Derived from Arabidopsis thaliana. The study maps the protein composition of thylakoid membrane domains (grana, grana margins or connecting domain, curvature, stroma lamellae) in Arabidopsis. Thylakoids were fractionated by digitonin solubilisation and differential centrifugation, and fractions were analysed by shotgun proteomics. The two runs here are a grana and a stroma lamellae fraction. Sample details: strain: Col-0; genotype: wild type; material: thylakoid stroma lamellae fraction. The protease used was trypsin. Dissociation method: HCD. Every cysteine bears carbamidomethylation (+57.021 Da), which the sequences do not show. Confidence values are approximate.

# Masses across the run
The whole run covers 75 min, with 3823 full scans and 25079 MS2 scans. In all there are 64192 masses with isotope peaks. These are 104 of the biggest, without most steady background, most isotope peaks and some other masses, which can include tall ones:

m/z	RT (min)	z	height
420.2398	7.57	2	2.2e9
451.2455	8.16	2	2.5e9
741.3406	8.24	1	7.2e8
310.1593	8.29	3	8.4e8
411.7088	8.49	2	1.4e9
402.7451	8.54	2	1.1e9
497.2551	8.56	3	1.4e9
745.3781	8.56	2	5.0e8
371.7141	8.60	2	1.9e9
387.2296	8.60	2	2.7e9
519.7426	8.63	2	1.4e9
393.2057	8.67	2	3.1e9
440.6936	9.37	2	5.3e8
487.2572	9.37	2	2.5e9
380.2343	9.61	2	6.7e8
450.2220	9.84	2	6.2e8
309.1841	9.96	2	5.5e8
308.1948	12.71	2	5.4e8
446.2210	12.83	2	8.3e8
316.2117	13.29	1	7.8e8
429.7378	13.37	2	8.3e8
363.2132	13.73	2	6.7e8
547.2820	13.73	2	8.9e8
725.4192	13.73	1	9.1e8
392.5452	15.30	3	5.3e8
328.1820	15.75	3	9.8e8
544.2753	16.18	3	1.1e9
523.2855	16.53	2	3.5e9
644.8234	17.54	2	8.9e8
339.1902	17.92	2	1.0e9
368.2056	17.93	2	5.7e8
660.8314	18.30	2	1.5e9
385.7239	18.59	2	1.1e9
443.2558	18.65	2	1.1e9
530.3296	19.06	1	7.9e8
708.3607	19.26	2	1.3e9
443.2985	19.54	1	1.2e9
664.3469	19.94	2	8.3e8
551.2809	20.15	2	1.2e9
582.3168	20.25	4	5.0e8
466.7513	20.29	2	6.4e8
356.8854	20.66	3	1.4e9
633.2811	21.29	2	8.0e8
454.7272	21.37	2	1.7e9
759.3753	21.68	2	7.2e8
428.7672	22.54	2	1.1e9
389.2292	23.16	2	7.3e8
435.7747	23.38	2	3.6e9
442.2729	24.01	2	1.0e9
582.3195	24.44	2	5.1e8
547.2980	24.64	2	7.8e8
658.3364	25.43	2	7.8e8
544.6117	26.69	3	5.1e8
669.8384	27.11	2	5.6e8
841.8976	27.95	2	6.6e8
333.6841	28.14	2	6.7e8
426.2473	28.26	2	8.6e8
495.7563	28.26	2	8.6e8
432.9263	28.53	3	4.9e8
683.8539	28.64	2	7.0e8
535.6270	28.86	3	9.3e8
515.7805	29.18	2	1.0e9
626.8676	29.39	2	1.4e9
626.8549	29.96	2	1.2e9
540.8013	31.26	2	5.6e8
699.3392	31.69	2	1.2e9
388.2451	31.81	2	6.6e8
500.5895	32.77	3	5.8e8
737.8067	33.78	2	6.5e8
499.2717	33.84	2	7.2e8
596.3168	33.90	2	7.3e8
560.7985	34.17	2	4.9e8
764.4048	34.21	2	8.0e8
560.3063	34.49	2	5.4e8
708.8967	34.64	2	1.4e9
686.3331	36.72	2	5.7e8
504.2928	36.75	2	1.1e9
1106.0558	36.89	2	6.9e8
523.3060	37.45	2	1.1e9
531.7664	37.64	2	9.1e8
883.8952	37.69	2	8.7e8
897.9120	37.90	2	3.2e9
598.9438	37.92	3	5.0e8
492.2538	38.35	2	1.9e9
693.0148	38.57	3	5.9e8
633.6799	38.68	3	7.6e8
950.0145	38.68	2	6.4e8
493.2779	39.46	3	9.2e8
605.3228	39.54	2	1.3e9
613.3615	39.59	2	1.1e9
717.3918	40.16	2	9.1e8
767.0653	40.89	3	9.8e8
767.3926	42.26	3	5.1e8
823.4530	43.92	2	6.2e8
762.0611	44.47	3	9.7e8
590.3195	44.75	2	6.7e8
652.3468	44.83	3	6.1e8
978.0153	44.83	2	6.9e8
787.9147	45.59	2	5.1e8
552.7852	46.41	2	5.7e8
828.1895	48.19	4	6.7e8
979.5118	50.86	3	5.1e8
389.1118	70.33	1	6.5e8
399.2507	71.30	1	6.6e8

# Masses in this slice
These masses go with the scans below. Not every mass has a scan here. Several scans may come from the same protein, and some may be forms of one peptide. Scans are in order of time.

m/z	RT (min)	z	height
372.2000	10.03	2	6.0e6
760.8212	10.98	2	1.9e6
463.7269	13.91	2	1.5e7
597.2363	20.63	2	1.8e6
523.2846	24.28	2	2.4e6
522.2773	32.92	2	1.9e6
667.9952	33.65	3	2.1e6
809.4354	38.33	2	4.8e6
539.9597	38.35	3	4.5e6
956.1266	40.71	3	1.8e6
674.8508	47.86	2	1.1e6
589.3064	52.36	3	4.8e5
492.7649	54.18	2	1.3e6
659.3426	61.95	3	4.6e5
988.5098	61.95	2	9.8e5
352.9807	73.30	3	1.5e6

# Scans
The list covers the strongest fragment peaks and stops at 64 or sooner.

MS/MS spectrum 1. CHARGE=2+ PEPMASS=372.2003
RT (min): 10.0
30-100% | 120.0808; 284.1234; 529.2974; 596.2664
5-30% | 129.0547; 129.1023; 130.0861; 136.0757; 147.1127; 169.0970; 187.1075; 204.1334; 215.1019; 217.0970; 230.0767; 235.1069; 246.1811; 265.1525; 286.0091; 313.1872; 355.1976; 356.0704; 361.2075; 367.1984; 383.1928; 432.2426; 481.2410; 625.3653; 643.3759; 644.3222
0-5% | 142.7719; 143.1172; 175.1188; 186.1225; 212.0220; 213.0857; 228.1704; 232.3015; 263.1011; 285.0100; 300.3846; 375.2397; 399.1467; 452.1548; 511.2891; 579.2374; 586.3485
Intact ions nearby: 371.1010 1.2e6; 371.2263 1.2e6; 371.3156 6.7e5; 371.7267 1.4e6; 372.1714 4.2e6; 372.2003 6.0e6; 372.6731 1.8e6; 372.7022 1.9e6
Explained peaks:
129.1023 y(1)-18
130.0861 y(1)-17
147.1127 y(1)
187.1075 a(2)
215.1019 b(2)
228.1704 y(2)-18
246.1811 y(2)
265.1525 y(5)(2+)
284.1234 int(DPA)
355.1976 a(4)
361.2075 y(3)
383.1928 b(4)
432.2426 y(4)
511.2891 y(5)-18
529.2974 y(5)
644.3222 y(6)
Rank 1: VDPADVK [95%]
From: Probable zinc metalloprotease EGY1, chloroplastic (EGY1, Q949Y5)

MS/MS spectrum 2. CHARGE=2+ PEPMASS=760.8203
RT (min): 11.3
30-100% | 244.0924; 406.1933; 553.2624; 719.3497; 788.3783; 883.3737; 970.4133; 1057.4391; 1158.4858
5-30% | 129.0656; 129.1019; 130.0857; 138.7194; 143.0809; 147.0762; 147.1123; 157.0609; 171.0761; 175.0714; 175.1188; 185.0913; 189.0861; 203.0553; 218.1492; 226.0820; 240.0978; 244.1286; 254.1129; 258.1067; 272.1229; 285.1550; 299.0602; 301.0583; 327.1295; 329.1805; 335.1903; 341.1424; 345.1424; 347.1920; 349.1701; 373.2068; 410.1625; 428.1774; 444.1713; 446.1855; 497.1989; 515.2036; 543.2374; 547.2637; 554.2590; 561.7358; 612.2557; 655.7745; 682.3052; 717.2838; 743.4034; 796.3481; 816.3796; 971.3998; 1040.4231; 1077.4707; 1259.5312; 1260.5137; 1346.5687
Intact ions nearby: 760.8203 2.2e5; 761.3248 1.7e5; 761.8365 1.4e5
Explained peaks:
129.1019 y(1)-18
130.0857 y(1)-17
147.0762 a(2)
147.1123 y(1)
157.0609 b(2)-18
171.0761 int(ST-18)
175.0714 b(2)
189.0861 int(ST)
244.0924 b(3)-18
244.1286 y(2)-18
345.1424 b(4)-18
349.1701 y(3)
406.1933 y(4)
446.1855 b(5)-18
553.2624 y(5)
682.3052 y(6)
796.3481 y(7)
883.3737 y(8)
970.4133 y(9)
1040.4231 y(10)-17
1057.4391 y(10)
1158.4858 y(11)
1259.5312 y(12)
1346.5687 y(13)
Rank 1: SSSTTSSSNEFGSDK [99%]
From: Probable zinc metalloprotease EGY1, chloroplastic (EGY1, Q949Y5)

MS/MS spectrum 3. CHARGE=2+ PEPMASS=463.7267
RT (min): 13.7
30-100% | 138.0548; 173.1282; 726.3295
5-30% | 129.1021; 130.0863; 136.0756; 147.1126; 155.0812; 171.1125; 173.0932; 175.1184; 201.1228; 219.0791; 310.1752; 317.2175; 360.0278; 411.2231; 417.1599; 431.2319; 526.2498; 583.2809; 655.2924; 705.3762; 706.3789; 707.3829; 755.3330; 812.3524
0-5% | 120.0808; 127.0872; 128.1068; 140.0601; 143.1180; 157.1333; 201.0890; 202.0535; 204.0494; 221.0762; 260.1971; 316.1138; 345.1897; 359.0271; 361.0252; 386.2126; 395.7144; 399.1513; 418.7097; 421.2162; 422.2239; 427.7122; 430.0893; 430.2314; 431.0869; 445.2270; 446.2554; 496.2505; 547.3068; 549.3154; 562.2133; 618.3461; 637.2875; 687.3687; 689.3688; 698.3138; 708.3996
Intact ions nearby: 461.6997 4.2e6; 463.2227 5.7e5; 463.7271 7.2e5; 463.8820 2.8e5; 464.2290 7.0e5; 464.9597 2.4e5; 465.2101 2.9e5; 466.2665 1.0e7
Explained peaks:
129.1021 y(1)-18
130.0863 y(1)-17
136.0756 immonium Y
147.1126 y(1)
173.1282 a(2)
201.1228 b(2)
310.1752 y(2)
316.1138 int(AED)
411.2231 y(3)
417.1599 int(AEDT)
526.2498 y(4)
637.2875 y(5)-18
655.2924 y(5)
726.3295 y(6)
Rank 1: SLAEDTYK [99%]
From: Outer envelope pore protein 16-1, chloroplastic (OEP161, Q9ZV24)

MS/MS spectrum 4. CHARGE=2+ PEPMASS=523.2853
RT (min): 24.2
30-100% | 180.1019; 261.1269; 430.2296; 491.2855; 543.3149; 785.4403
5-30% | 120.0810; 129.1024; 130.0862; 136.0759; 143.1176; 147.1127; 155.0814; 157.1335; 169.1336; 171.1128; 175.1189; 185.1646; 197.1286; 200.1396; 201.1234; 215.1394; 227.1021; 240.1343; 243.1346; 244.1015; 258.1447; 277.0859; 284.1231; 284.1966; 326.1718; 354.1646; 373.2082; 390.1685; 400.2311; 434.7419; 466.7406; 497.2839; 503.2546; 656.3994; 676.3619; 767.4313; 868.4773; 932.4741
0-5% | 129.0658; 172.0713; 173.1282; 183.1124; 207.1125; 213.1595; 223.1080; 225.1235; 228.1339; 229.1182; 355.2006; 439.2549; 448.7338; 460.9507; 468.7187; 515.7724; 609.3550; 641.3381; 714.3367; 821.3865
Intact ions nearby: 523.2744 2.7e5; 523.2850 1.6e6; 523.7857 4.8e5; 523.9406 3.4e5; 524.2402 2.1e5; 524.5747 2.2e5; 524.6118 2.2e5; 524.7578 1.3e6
Explained peaks:
129.1024 y(1)-18
130.0862 y(1)-17
143.1176 int(LG-28)
147.1127 y(1)
155.0814 int(GP)
171.1128 int(LG)
197.1286 b(2)-64
215.1394 int(EL-28)
225.1235 int(EL-18)
227.1021 int(PE)
243.1346 int(EL)
258.1447 y(2)-18
261.1269 b(2)
277.0859 int(M[Oxidation]E)
284.1231 int(GPE)
284.1966 int(LLG)
326.1718 b(3)-64
355.2006 y(3)-18
373.2082 y(3)
390.1685 b(3)
430.2296 y(4)
434.7419 y(8)-64(2+)
439.2549 b(4)-64
466.7406 y(8)(2+)
491.2855 precursor-64(2+)
503.2546 b(4)
543.3149 y(5)
656.3994 y(6)
767.4313 y(7)-18
785.4403 y(7)
868.4773 y(8)-64
932.4741 y(8)
Rank 1: LM[Oxidation]ELLGPEK [99%]
From: Probable zinc metalloprotease EGY1, chloroplastic (EGY1, Q949Y5)

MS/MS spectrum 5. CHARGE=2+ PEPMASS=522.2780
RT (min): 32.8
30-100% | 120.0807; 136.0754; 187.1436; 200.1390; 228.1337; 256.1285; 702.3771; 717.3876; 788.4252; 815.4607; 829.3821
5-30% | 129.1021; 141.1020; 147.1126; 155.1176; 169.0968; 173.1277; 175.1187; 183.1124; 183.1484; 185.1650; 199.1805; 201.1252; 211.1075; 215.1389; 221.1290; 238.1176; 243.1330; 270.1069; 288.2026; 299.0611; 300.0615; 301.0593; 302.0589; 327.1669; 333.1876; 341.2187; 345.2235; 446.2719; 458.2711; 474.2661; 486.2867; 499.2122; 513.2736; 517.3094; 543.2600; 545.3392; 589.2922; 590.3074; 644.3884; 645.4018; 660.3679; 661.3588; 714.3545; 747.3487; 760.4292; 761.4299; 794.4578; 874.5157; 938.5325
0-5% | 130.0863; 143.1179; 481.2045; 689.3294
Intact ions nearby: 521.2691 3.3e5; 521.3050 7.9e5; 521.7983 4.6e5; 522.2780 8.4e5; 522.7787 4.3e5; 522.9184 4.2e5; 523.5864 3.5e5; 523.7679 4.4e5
Explained peaks:
175.1187 y(1)
228.1337 a(2)
238.1176 b(2)-18
256.1285 b(2)
327.1669 b(3)
333.1876 y(3)
446.2719 y(4)
481.2045 b(5)-18
499.2122 b(5)
513.2736 precursor-18(2+)
545.3392 y(5)
660.3679 y(6)
717.3876 y(7)
788.4252 y(8)
Rank 1: [Formyl]-NLAGDVIGTR [85%]
From: Chlorophyll a-b binding protein CP29.1, chloroplastic (LHCB4.1, Q07473)

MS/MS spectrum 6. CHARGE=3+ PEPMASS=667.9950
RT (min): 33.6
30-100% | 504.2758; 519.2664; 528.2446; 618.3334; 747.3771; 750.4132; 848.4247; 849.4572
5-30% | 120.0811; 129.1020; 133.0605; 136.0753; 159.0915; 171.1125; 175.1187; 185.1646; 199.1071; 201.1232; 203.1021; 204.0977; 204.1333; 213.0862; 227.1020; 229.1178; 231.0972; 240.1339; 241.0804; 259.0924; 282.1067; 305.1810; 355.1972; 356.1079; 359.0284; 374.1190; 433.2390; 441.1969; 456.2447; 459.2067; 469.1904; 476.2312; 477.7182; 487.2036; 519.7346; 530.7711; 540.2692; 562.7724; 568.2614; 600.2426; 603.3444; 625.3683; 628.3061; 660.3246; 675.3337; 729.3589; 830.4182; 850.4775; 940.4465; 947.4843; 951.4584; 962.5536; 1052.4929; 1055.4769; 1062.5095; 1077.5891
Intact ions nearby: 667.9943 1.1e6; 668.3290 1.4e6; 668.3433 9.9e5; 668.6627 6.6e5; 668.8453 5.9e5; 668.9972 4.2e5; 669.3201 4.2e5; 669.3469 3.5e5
Explained peaks:
159.0915 immonium W
171.1125 a(2)
175.1187 y(1)
199.1071 b(2)
355.1972 int(PEK)
456.2447 b(4)
519.2664 y(4)
519.7346 b(9)-17(2+)
528.2446 b(9)(2+)
600.2426 int(PCLND)
618.3334 y(5)
628.3061 b(11)(2+)
747.3771 y(6)
830.4182 y(7)-18
848.4247 y(7)
940.4465 b(8)
947.4843 y(8)
1055.4769 b(9)
1062.5095 y(9)
Rank 1: TPEKPCLNDVTEVGTWR [99%]
From: Probable zinc metalloprotease EGY1, chloroplastic (EGY1, Q949Y5)
Probably co-isolated: EEDLVFVAGATGK (2+, m/z 668.34): y(2) 204.1333, b(2) 259.0924, y(3) 305.1810, b(3) 374.1190, y(5) 433.2390, b(4) 487.2036, y(6) 504.2758, y(7) 603.3444, y(8) 750.4132, y(11) 1077.5891

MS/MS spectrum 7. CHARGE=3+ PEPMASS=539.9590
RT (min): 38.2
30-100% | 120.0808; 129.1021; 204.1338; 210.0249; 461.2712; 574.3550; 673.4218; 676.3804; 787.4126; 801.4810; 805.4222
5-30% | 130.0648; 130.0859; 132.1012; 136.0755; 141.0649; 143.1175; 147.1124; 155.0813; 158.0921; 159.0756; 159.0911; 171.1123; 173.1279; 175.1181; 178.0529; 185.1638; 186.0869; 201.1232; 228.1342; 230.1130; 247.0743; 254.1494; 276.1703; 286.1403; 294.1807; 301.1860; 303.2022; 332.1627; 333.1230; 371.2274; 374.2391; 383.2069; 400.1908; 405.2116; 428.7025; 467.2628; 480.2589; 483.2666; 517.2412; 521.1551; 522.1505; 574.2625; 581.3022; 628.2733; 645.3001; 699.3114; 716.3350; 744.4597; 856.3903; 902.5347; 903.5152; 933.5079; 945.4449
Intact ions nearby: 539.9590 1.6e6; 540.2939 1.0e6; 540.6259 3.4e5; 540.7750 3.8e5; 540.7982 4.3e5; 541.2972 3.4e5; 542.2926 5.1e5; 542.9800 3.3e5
Explained peaks:
129.1021 y(1)-18
130.0859 y(1)-17
141.0649 int(TG-18)
143.1175 int(AV-28)
147.1124 y(1)
158.0921 a(2)
159.0756 int(TG)
171.1123 int(AV)
173.1279 int(LS-28)
186.0869 b(2)
201.1232 int(LS)
204.1338 y(2)
228.1342 int(GAV)
230.1130 int(ATG)
303.2022 y(3)
332.1627 int(AM[Oxidation]L)
333.1230 b(3)
371.2274 int(AVLS)
374.2391 y(4)
461.2712 y(5)
517.2412 b(5)
574.2625 b(6)
574.3550 y(6)
581.3022 b(7)-64
628.2733 b(7)-17
645.3001 b(7)
673.4218 y(7)
699.3114 b(8)-17
716.3350 b(8)
744.4597 y(8)
801.4810 y(9)
856.3903 b(10)-18
902.5347 y(10)
945.4449 b(11)
Rank 1: NAM[Oxidation]LAGAATGAVLSAVGK [99%]
From: Outer envelope pore protein 16-1, chloroplastic (OEP161, Q9ZV24)

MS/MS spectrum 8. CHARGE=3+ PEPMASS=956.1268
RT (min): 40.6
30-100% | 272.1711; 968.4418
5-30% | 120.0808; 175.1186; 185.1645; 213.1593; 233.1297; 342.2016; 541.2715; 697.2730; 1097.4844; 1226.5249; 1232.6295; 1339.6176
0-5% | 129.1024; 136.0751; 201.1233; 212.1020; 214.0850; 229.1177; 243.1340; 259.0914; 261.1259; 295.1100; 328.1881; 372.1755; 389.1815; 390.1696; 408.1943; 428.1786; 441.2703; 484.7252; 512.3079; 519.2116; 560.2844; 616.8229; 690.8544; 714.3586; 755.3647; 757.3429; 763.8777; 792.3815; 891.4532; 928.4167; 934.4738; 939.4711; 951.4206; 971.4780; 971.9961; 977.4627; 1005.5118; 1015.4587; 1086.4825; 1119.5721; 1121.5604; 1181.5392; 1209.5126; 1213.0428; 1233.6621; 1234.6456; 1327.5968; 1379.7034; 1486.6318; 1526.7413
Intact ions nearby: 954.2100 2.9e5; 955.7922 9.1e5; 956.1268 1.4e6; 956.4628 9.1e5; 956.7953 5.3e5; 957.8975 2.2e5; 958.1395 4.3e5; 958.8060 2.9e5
Explained peaks:
120.0808 immonium F
136.0751 immonium Y
175.1186 y(1)
185.1645 a(2)
201.1233 int(VE-28)
212.1020 int(PN)
213.1593 b(2)
229.1177 int(VE)
233.1297 int(M[Oxidation]I-28)
243.1340 int(IE)
259.0914 int(EE)
261.1259 int(M[Oxidation]I)
272.1711 y(2)
295.1100 int(FM[Oxidation])
328.1881 int(VEV)
342.2016 b(3)
372.1755 int(IEE)
390.1696 int(M[Oxidation]IE)
408.1943 int(LFM[Oxidation])
428.1786 int(EPNS)
441.2703 b(4)
484.7252 y(9)(2+)
512.3079 b(5)
519.2116 int(M[Oxidation]IEE)
541.2715 y(5)
560.2844 b(10)(2+)
616.8229 b(11)(2+)
714.3586 b(7)
755.3647 b(13)-17(2+)
757.3429 y(7)
763.8777 b(13)(2+)
951.4206 y(9)-17
968.4418 y(9)
1005.5118 b(9)
1097.4844 y(10)
1119.5721 b(10)
1209.5126 y(11)-17
1213.0428 y(21)(2+)
1226.5249 y(11)
1232.6295 b(11)
1339.6176 y(12)
1379.7034 b(12)
1486.6318 y(13)
1526.7413 b(13)
Rank 1: LVEVASDKYNLFM[Oxidation]IEEPNSEGPDPR isolated at M+1 [99%]
From: Probable zinc metalloprotease EGY1, chloroplastic (EGY1, Q949Y5)

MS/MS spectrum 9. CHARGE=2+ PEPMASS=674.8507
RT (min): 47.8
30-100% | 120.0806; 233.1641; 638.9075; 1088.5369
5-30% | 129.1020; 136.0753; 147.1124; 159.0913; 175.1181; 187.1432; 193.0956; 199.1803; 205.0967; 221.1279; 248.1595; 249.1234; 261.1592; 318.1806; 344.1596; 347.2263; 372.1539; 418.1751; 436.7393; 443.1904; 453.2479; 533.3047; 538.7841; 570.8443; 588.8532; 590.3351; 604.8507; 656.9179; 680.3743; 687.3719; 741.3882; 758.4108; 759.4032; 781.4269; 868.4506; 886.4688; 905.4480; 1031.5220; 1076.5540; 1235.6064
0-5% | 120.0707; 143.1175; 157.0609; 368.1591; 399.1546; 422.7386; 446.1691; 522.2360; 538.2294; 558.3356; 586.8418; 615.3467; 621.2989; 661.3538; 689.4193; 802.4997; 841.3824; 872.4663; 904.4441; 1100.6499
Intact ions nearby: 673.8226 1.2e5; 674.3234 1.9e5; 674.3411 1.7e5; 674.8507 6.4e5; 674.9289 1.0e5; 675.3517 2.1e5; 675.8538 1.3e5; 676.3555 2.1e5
Explained peaks:
120.0806 immonium F
129.1020 y(1)-18
136.0753 immonium Y
147.1124 y(1)
159.0913 immonium W
205.0967 int(FG)
221.1279 int(TF-28)
233.1641 a(2)
248.1595 y(2)
249.1234 int(TF)
261.1592 b(2)
318.1806 b(3)
347.2263 y(3)
368.1591 int(FGY)
522.2360 int(STFW)
533.3047 y(4)
680.3743 y(5)
781.4269 y(6)
868.4506 y(7)
1031.5220 y(8)
1088.5369 y(9)
1235.6064 y(10)
Rank 1: LFGYSTFWVTK [99%]
From: Probable zinc metalloprotease EGY1, chloroplastic (EGY1, Q949Y5)

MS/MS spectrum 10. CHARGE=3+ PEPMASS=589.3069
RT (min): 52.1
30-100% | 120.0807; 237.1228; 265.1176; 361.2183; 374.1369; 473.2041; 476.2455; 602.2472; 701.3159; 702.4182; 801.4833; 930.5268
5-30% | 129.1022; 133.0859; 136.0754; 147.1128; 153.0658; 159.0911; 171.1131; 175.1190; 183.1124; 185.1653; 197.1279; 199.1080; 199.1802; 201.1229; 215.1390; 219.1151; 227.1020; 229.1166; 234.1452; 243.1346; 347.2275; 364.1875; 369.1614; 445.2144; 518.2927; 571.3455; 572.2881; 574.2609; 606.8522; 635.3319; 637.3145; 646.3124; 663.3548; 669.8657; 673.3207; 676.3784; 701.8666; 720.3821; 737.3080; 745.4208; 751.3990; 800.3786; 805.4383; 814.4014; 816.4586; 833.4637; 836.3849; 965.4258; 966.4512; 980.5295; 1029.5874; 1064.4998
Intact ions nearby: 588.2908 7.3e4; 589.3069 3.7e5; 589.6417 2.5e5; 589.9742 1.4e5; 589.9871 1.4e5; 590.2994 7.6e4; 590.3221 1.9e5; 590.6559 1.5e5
Explained peaks:
136.0754 immonium Y
175.1190 y(1)
197.1279 int(VP)
199.1080 int(PE-28)
201.1229 int(VE-28)
227.1020 int(PE)
229.1166 int(VE)
237.1228 a(2)
265.1176 b(2)
361.2183 y(3)
364.1875 b(3)
374.1369 int(PEM[Oxidation])
473.2041 int(VPEM[Oxidation])
476.2455 y(4)
602.2472 int(PEM[Oxidation]VE)
669.8657 y(12)-64(2+)
673.3207 b(6)-64
701.3159 int(PEM[Oxidation]VEV)
701.8666 y(12)(2+)
702.4182 y(6)
737.3080 b(6)
751.3990 y(13)(2+)
801.4833 y(7)
836.3849 b(7)
930.5268 y(8)
965.4258 b(8)
1029.5874 y(9)
1064.4998 b(9)
Rank 1: TYVPEM[Oxidation]VEVLIDSVR [99%]
From: Probable mitochondrial-processing peptidase subunit alpha-1, mitochondrial (MPPalpha1, Q9ZU25) (or a close relative)

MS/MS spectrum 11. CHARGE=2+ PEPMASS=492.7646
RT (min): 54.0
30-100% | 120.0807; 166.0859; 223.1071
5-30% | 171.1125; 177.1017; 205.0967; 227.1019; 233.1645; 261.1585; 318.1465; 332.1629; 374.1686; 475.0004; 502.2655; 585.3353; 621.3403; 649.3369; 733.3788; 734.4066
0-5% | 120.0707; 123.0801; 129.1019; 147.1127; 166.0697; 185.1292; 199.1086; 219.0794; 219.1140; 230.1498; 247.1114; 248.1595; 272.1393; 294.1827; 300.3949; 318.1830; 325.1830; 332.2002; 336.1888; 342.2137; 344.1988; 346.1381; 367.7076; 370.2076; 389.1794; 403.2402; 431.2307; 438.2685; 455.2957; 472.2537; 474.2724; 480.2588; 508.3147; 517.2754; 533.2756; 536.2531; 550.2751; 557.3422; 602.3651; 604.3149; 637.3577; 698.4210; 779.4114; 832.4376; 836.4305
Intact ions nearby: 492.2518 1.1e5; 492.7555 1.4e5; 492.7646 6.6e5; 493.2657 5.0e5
Explained peaks:
120.0807 immonium F
166.0859 y(1)
171.1125 int(VA)
185.1292 b(2)
205.0967 y(2)-18
219.0794 int(AM[Oxidation])
219.1140 int(AF)
223.1071 y(2)
233.1645 int(FL-28)
247.1114 int(M[Oxidation]V)
261.1585 int(FL)
318.1465 int(AM[Oxidation]V)
318.1830 y(3)-18
332.1629 b(3)
336.1888 y(3)
431.2307 b(4)
438.2685 b(5)-64
474.2724 a(5)
502.2655 b(5)
585.3353 b(6)-64
621.3403 a(6)
649.3369 b(6)
698.4210 b(7)-64
Rank 1: LAM[Oxidation]VAFLGF [99%]
From: Chlorophyll a-b binding protein CP29.1, chloroplastic (LHCB4.1, Q07473)

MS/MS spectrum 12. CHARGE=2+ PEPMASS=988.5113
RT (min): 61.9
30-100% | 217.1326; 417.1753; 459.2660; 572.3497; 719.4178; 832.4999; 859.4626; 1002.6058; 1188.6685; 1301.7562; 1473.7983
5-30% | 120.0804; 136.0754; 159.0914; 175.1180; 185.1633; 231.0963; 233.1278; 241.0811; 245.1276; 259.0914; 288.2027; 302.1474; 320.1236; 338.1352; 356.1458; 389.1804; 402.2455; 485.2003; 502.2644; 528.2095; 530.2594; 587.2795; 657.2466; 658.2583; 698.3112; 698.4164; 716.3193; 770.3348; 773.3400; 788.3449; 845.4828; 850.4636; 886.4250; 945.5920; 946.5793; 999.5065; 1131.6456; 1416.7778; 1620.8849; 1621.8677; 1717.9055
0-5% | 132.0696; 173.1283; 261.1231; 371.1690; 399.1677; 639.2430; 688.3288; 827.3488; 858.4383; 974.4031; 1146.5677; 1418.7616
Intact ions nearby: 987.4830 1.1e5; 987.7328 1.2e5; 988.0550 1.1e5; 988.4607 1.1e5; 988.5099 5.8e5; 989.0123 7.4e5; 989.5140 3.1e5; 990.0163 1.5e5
Explained peaks:
120.0804 immonium F
175.1180 y(1)
217.1326 int(PF-28)
231.0963 a(2)
241.0811 b(2)-18
245.1276 int(PF)
259.0914 b(2)
288.2027 y(2)
302.1474 int(PFG)
320.1236 int(FGD)
338.1352 b(3)-18
356.1458 b(3)
402.2455 y(3)
417.1753 int(PFGD)
459.2660 y(4)
485.2003 b(4)-18
530.2594 int(PFGDL)
572.3497 y(5)
587.2795 int(PFGDLG)
657.2466 b(6)-18
719.4178 y(6)
770.3348 b(7)-18
788.3449 b(7)
827.3488 b(8)-18
832.4999 y(7)
850.4636 y(16)-18(2+)
859.4626 y(16)(2+)
945.5920 y(8)
974.4031 b(9)
1002.6058 y(9)
1131.6456 y(10)
1188.6685 y(11)
1301.7562 y(12)
1416.7778 y(13)
1473.7983 y(14)
1620.8849 y(15)
1717.9055 y(16)
Rank 1: EEPFGDLGEGILFLGNLR [99%]
From: Probable zinc metalloprotease EGY1, chloroplastic (EGY1, Q949Y5)

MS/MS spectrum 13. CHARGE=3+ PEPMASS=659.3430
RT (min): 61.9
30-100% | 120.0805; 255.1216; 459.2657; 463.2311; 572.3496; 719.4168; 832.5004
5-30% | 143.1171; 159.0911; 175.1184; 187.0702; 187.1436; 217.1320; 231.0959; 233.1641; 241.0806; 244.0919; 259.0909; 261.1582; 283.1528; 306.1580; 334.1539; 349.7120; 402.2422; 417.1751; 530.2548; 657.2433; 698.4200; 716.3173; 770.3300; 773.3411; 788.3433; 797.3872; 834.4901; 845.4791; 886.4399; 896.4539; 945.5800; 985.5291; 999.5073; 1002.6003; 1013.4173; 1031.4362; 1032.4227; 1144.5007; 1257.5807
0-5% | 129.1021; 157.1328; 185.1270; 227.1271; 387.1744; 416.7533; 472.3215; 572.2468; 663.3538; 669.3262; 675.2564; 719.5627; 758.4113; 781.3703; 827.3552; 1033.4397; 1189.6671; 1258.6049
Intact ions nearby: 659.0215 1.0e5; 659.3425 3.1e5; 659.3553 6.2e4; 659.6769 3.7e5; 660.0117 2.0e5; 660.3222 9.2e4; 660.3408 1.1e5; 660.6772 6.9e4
The same neutral mass as scan 12, in a different charge state and at about the same time. Recurring here: that scan's y(1), y(3), y(4), y(5), y(6), y(7), y(8) and y(9).
Explained peaks:
120.0805 immonium F
175.1184 y(1)
187.0702 int(GE)
231.0959 a(2)
233.1641 int(LF-28)
241.0806 b(2)-18
244.0919 int(GEG)
259.0909 b(2)
261.1582 int(LF)
402.2422 y(3)
416.7533 y(7)(2+)
417.1751 int(PFGD)
459.2657 y(4)
530.2548 int(PFGDL)
572.3496 y(5)
657.2433 b(6)-18
675.2564 b(6)
719.4168 y(6)
770.3300 b(7)-18
788.3433 b(7)
827.3552 b(8)-18
832.5004 y(7)
945.5800 y(8)
1002.6003 y(9)
1013.4173 b(10)-18
1031.4362 b(10)
1144.5007 b(11)
1257.5807 b(12)
Rank 1: EEPFGDLGEGILFLGNLR [99%]
From: Probable zinc metalloprotease EGY1, chloroplastic (EGY1, Q949Y5)

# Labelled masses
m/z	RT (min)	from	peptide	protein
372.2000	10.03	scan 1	VDPADVK	EGY1
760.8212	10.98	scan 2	SSSTTSSSNEFGSDK	EGY1
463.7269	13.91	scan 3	SLAEDTYK	OEP161
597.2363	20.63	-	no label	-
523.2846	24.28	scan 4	LM[Oxidation]ELLGPEK	EGY1
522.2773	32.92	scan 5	[Formyl]-NLAGDVIGTR	LHCB4.1
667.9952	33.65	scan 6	TPEKPCLNDVTEVGTWR	EGY1
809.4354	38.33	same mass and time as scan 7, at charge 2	NAM[Oxidation]LAGAATGAVLSAVGK	OEP161
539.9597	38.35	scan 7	NAM[Oxidation]LAGAATGAVLSAVGK	OEP161
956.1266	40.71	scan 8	LVEVASDKYNLFM[Oxidation]IEEPNSEGPDPR isolated at M+1	EGY1
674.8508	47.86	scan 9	LFGYSTFWVTK	EGY1
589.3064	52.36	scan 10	TYVPEM[Oxidation]VEVLIDSVR	MPPalpha1 (or a close relative)
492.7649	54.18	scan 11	LAM[Oxidation]VAFLGF	LHCB4.1
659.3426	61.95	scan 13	EEPFGDLGEGILFLGNLR	EGY1
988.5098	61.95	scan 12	EEPFGDLGEGILFLGNLR	EGY1
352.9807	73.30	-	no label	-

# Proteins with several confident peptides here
- Scans 1, 2, 4, 6, 8, 9, 12 and 13: 7 peptides of Probable zinc metalloprotease EGY1, chloroplastic (EGY1, Q949Y5). These scans cover residues 95-109, 130-145, 151-179, 193-217 and 498-514 of its 548 residues.
- Scans 3 and 7: 2 peptides of Outer envelope pore protein 16-1, chloroplastic (OEP161, Q9ZV24). These scans cover residues 44-51 and 102-119 of its 148 residues.
- Scans 5 and 11: 2 peptides of Chlorophyll a-b binding protein CP29.1, chloroplastic (LHCB4.1, Q07473). These scans cover residues 104-113 and 248-256 of its 290 residues.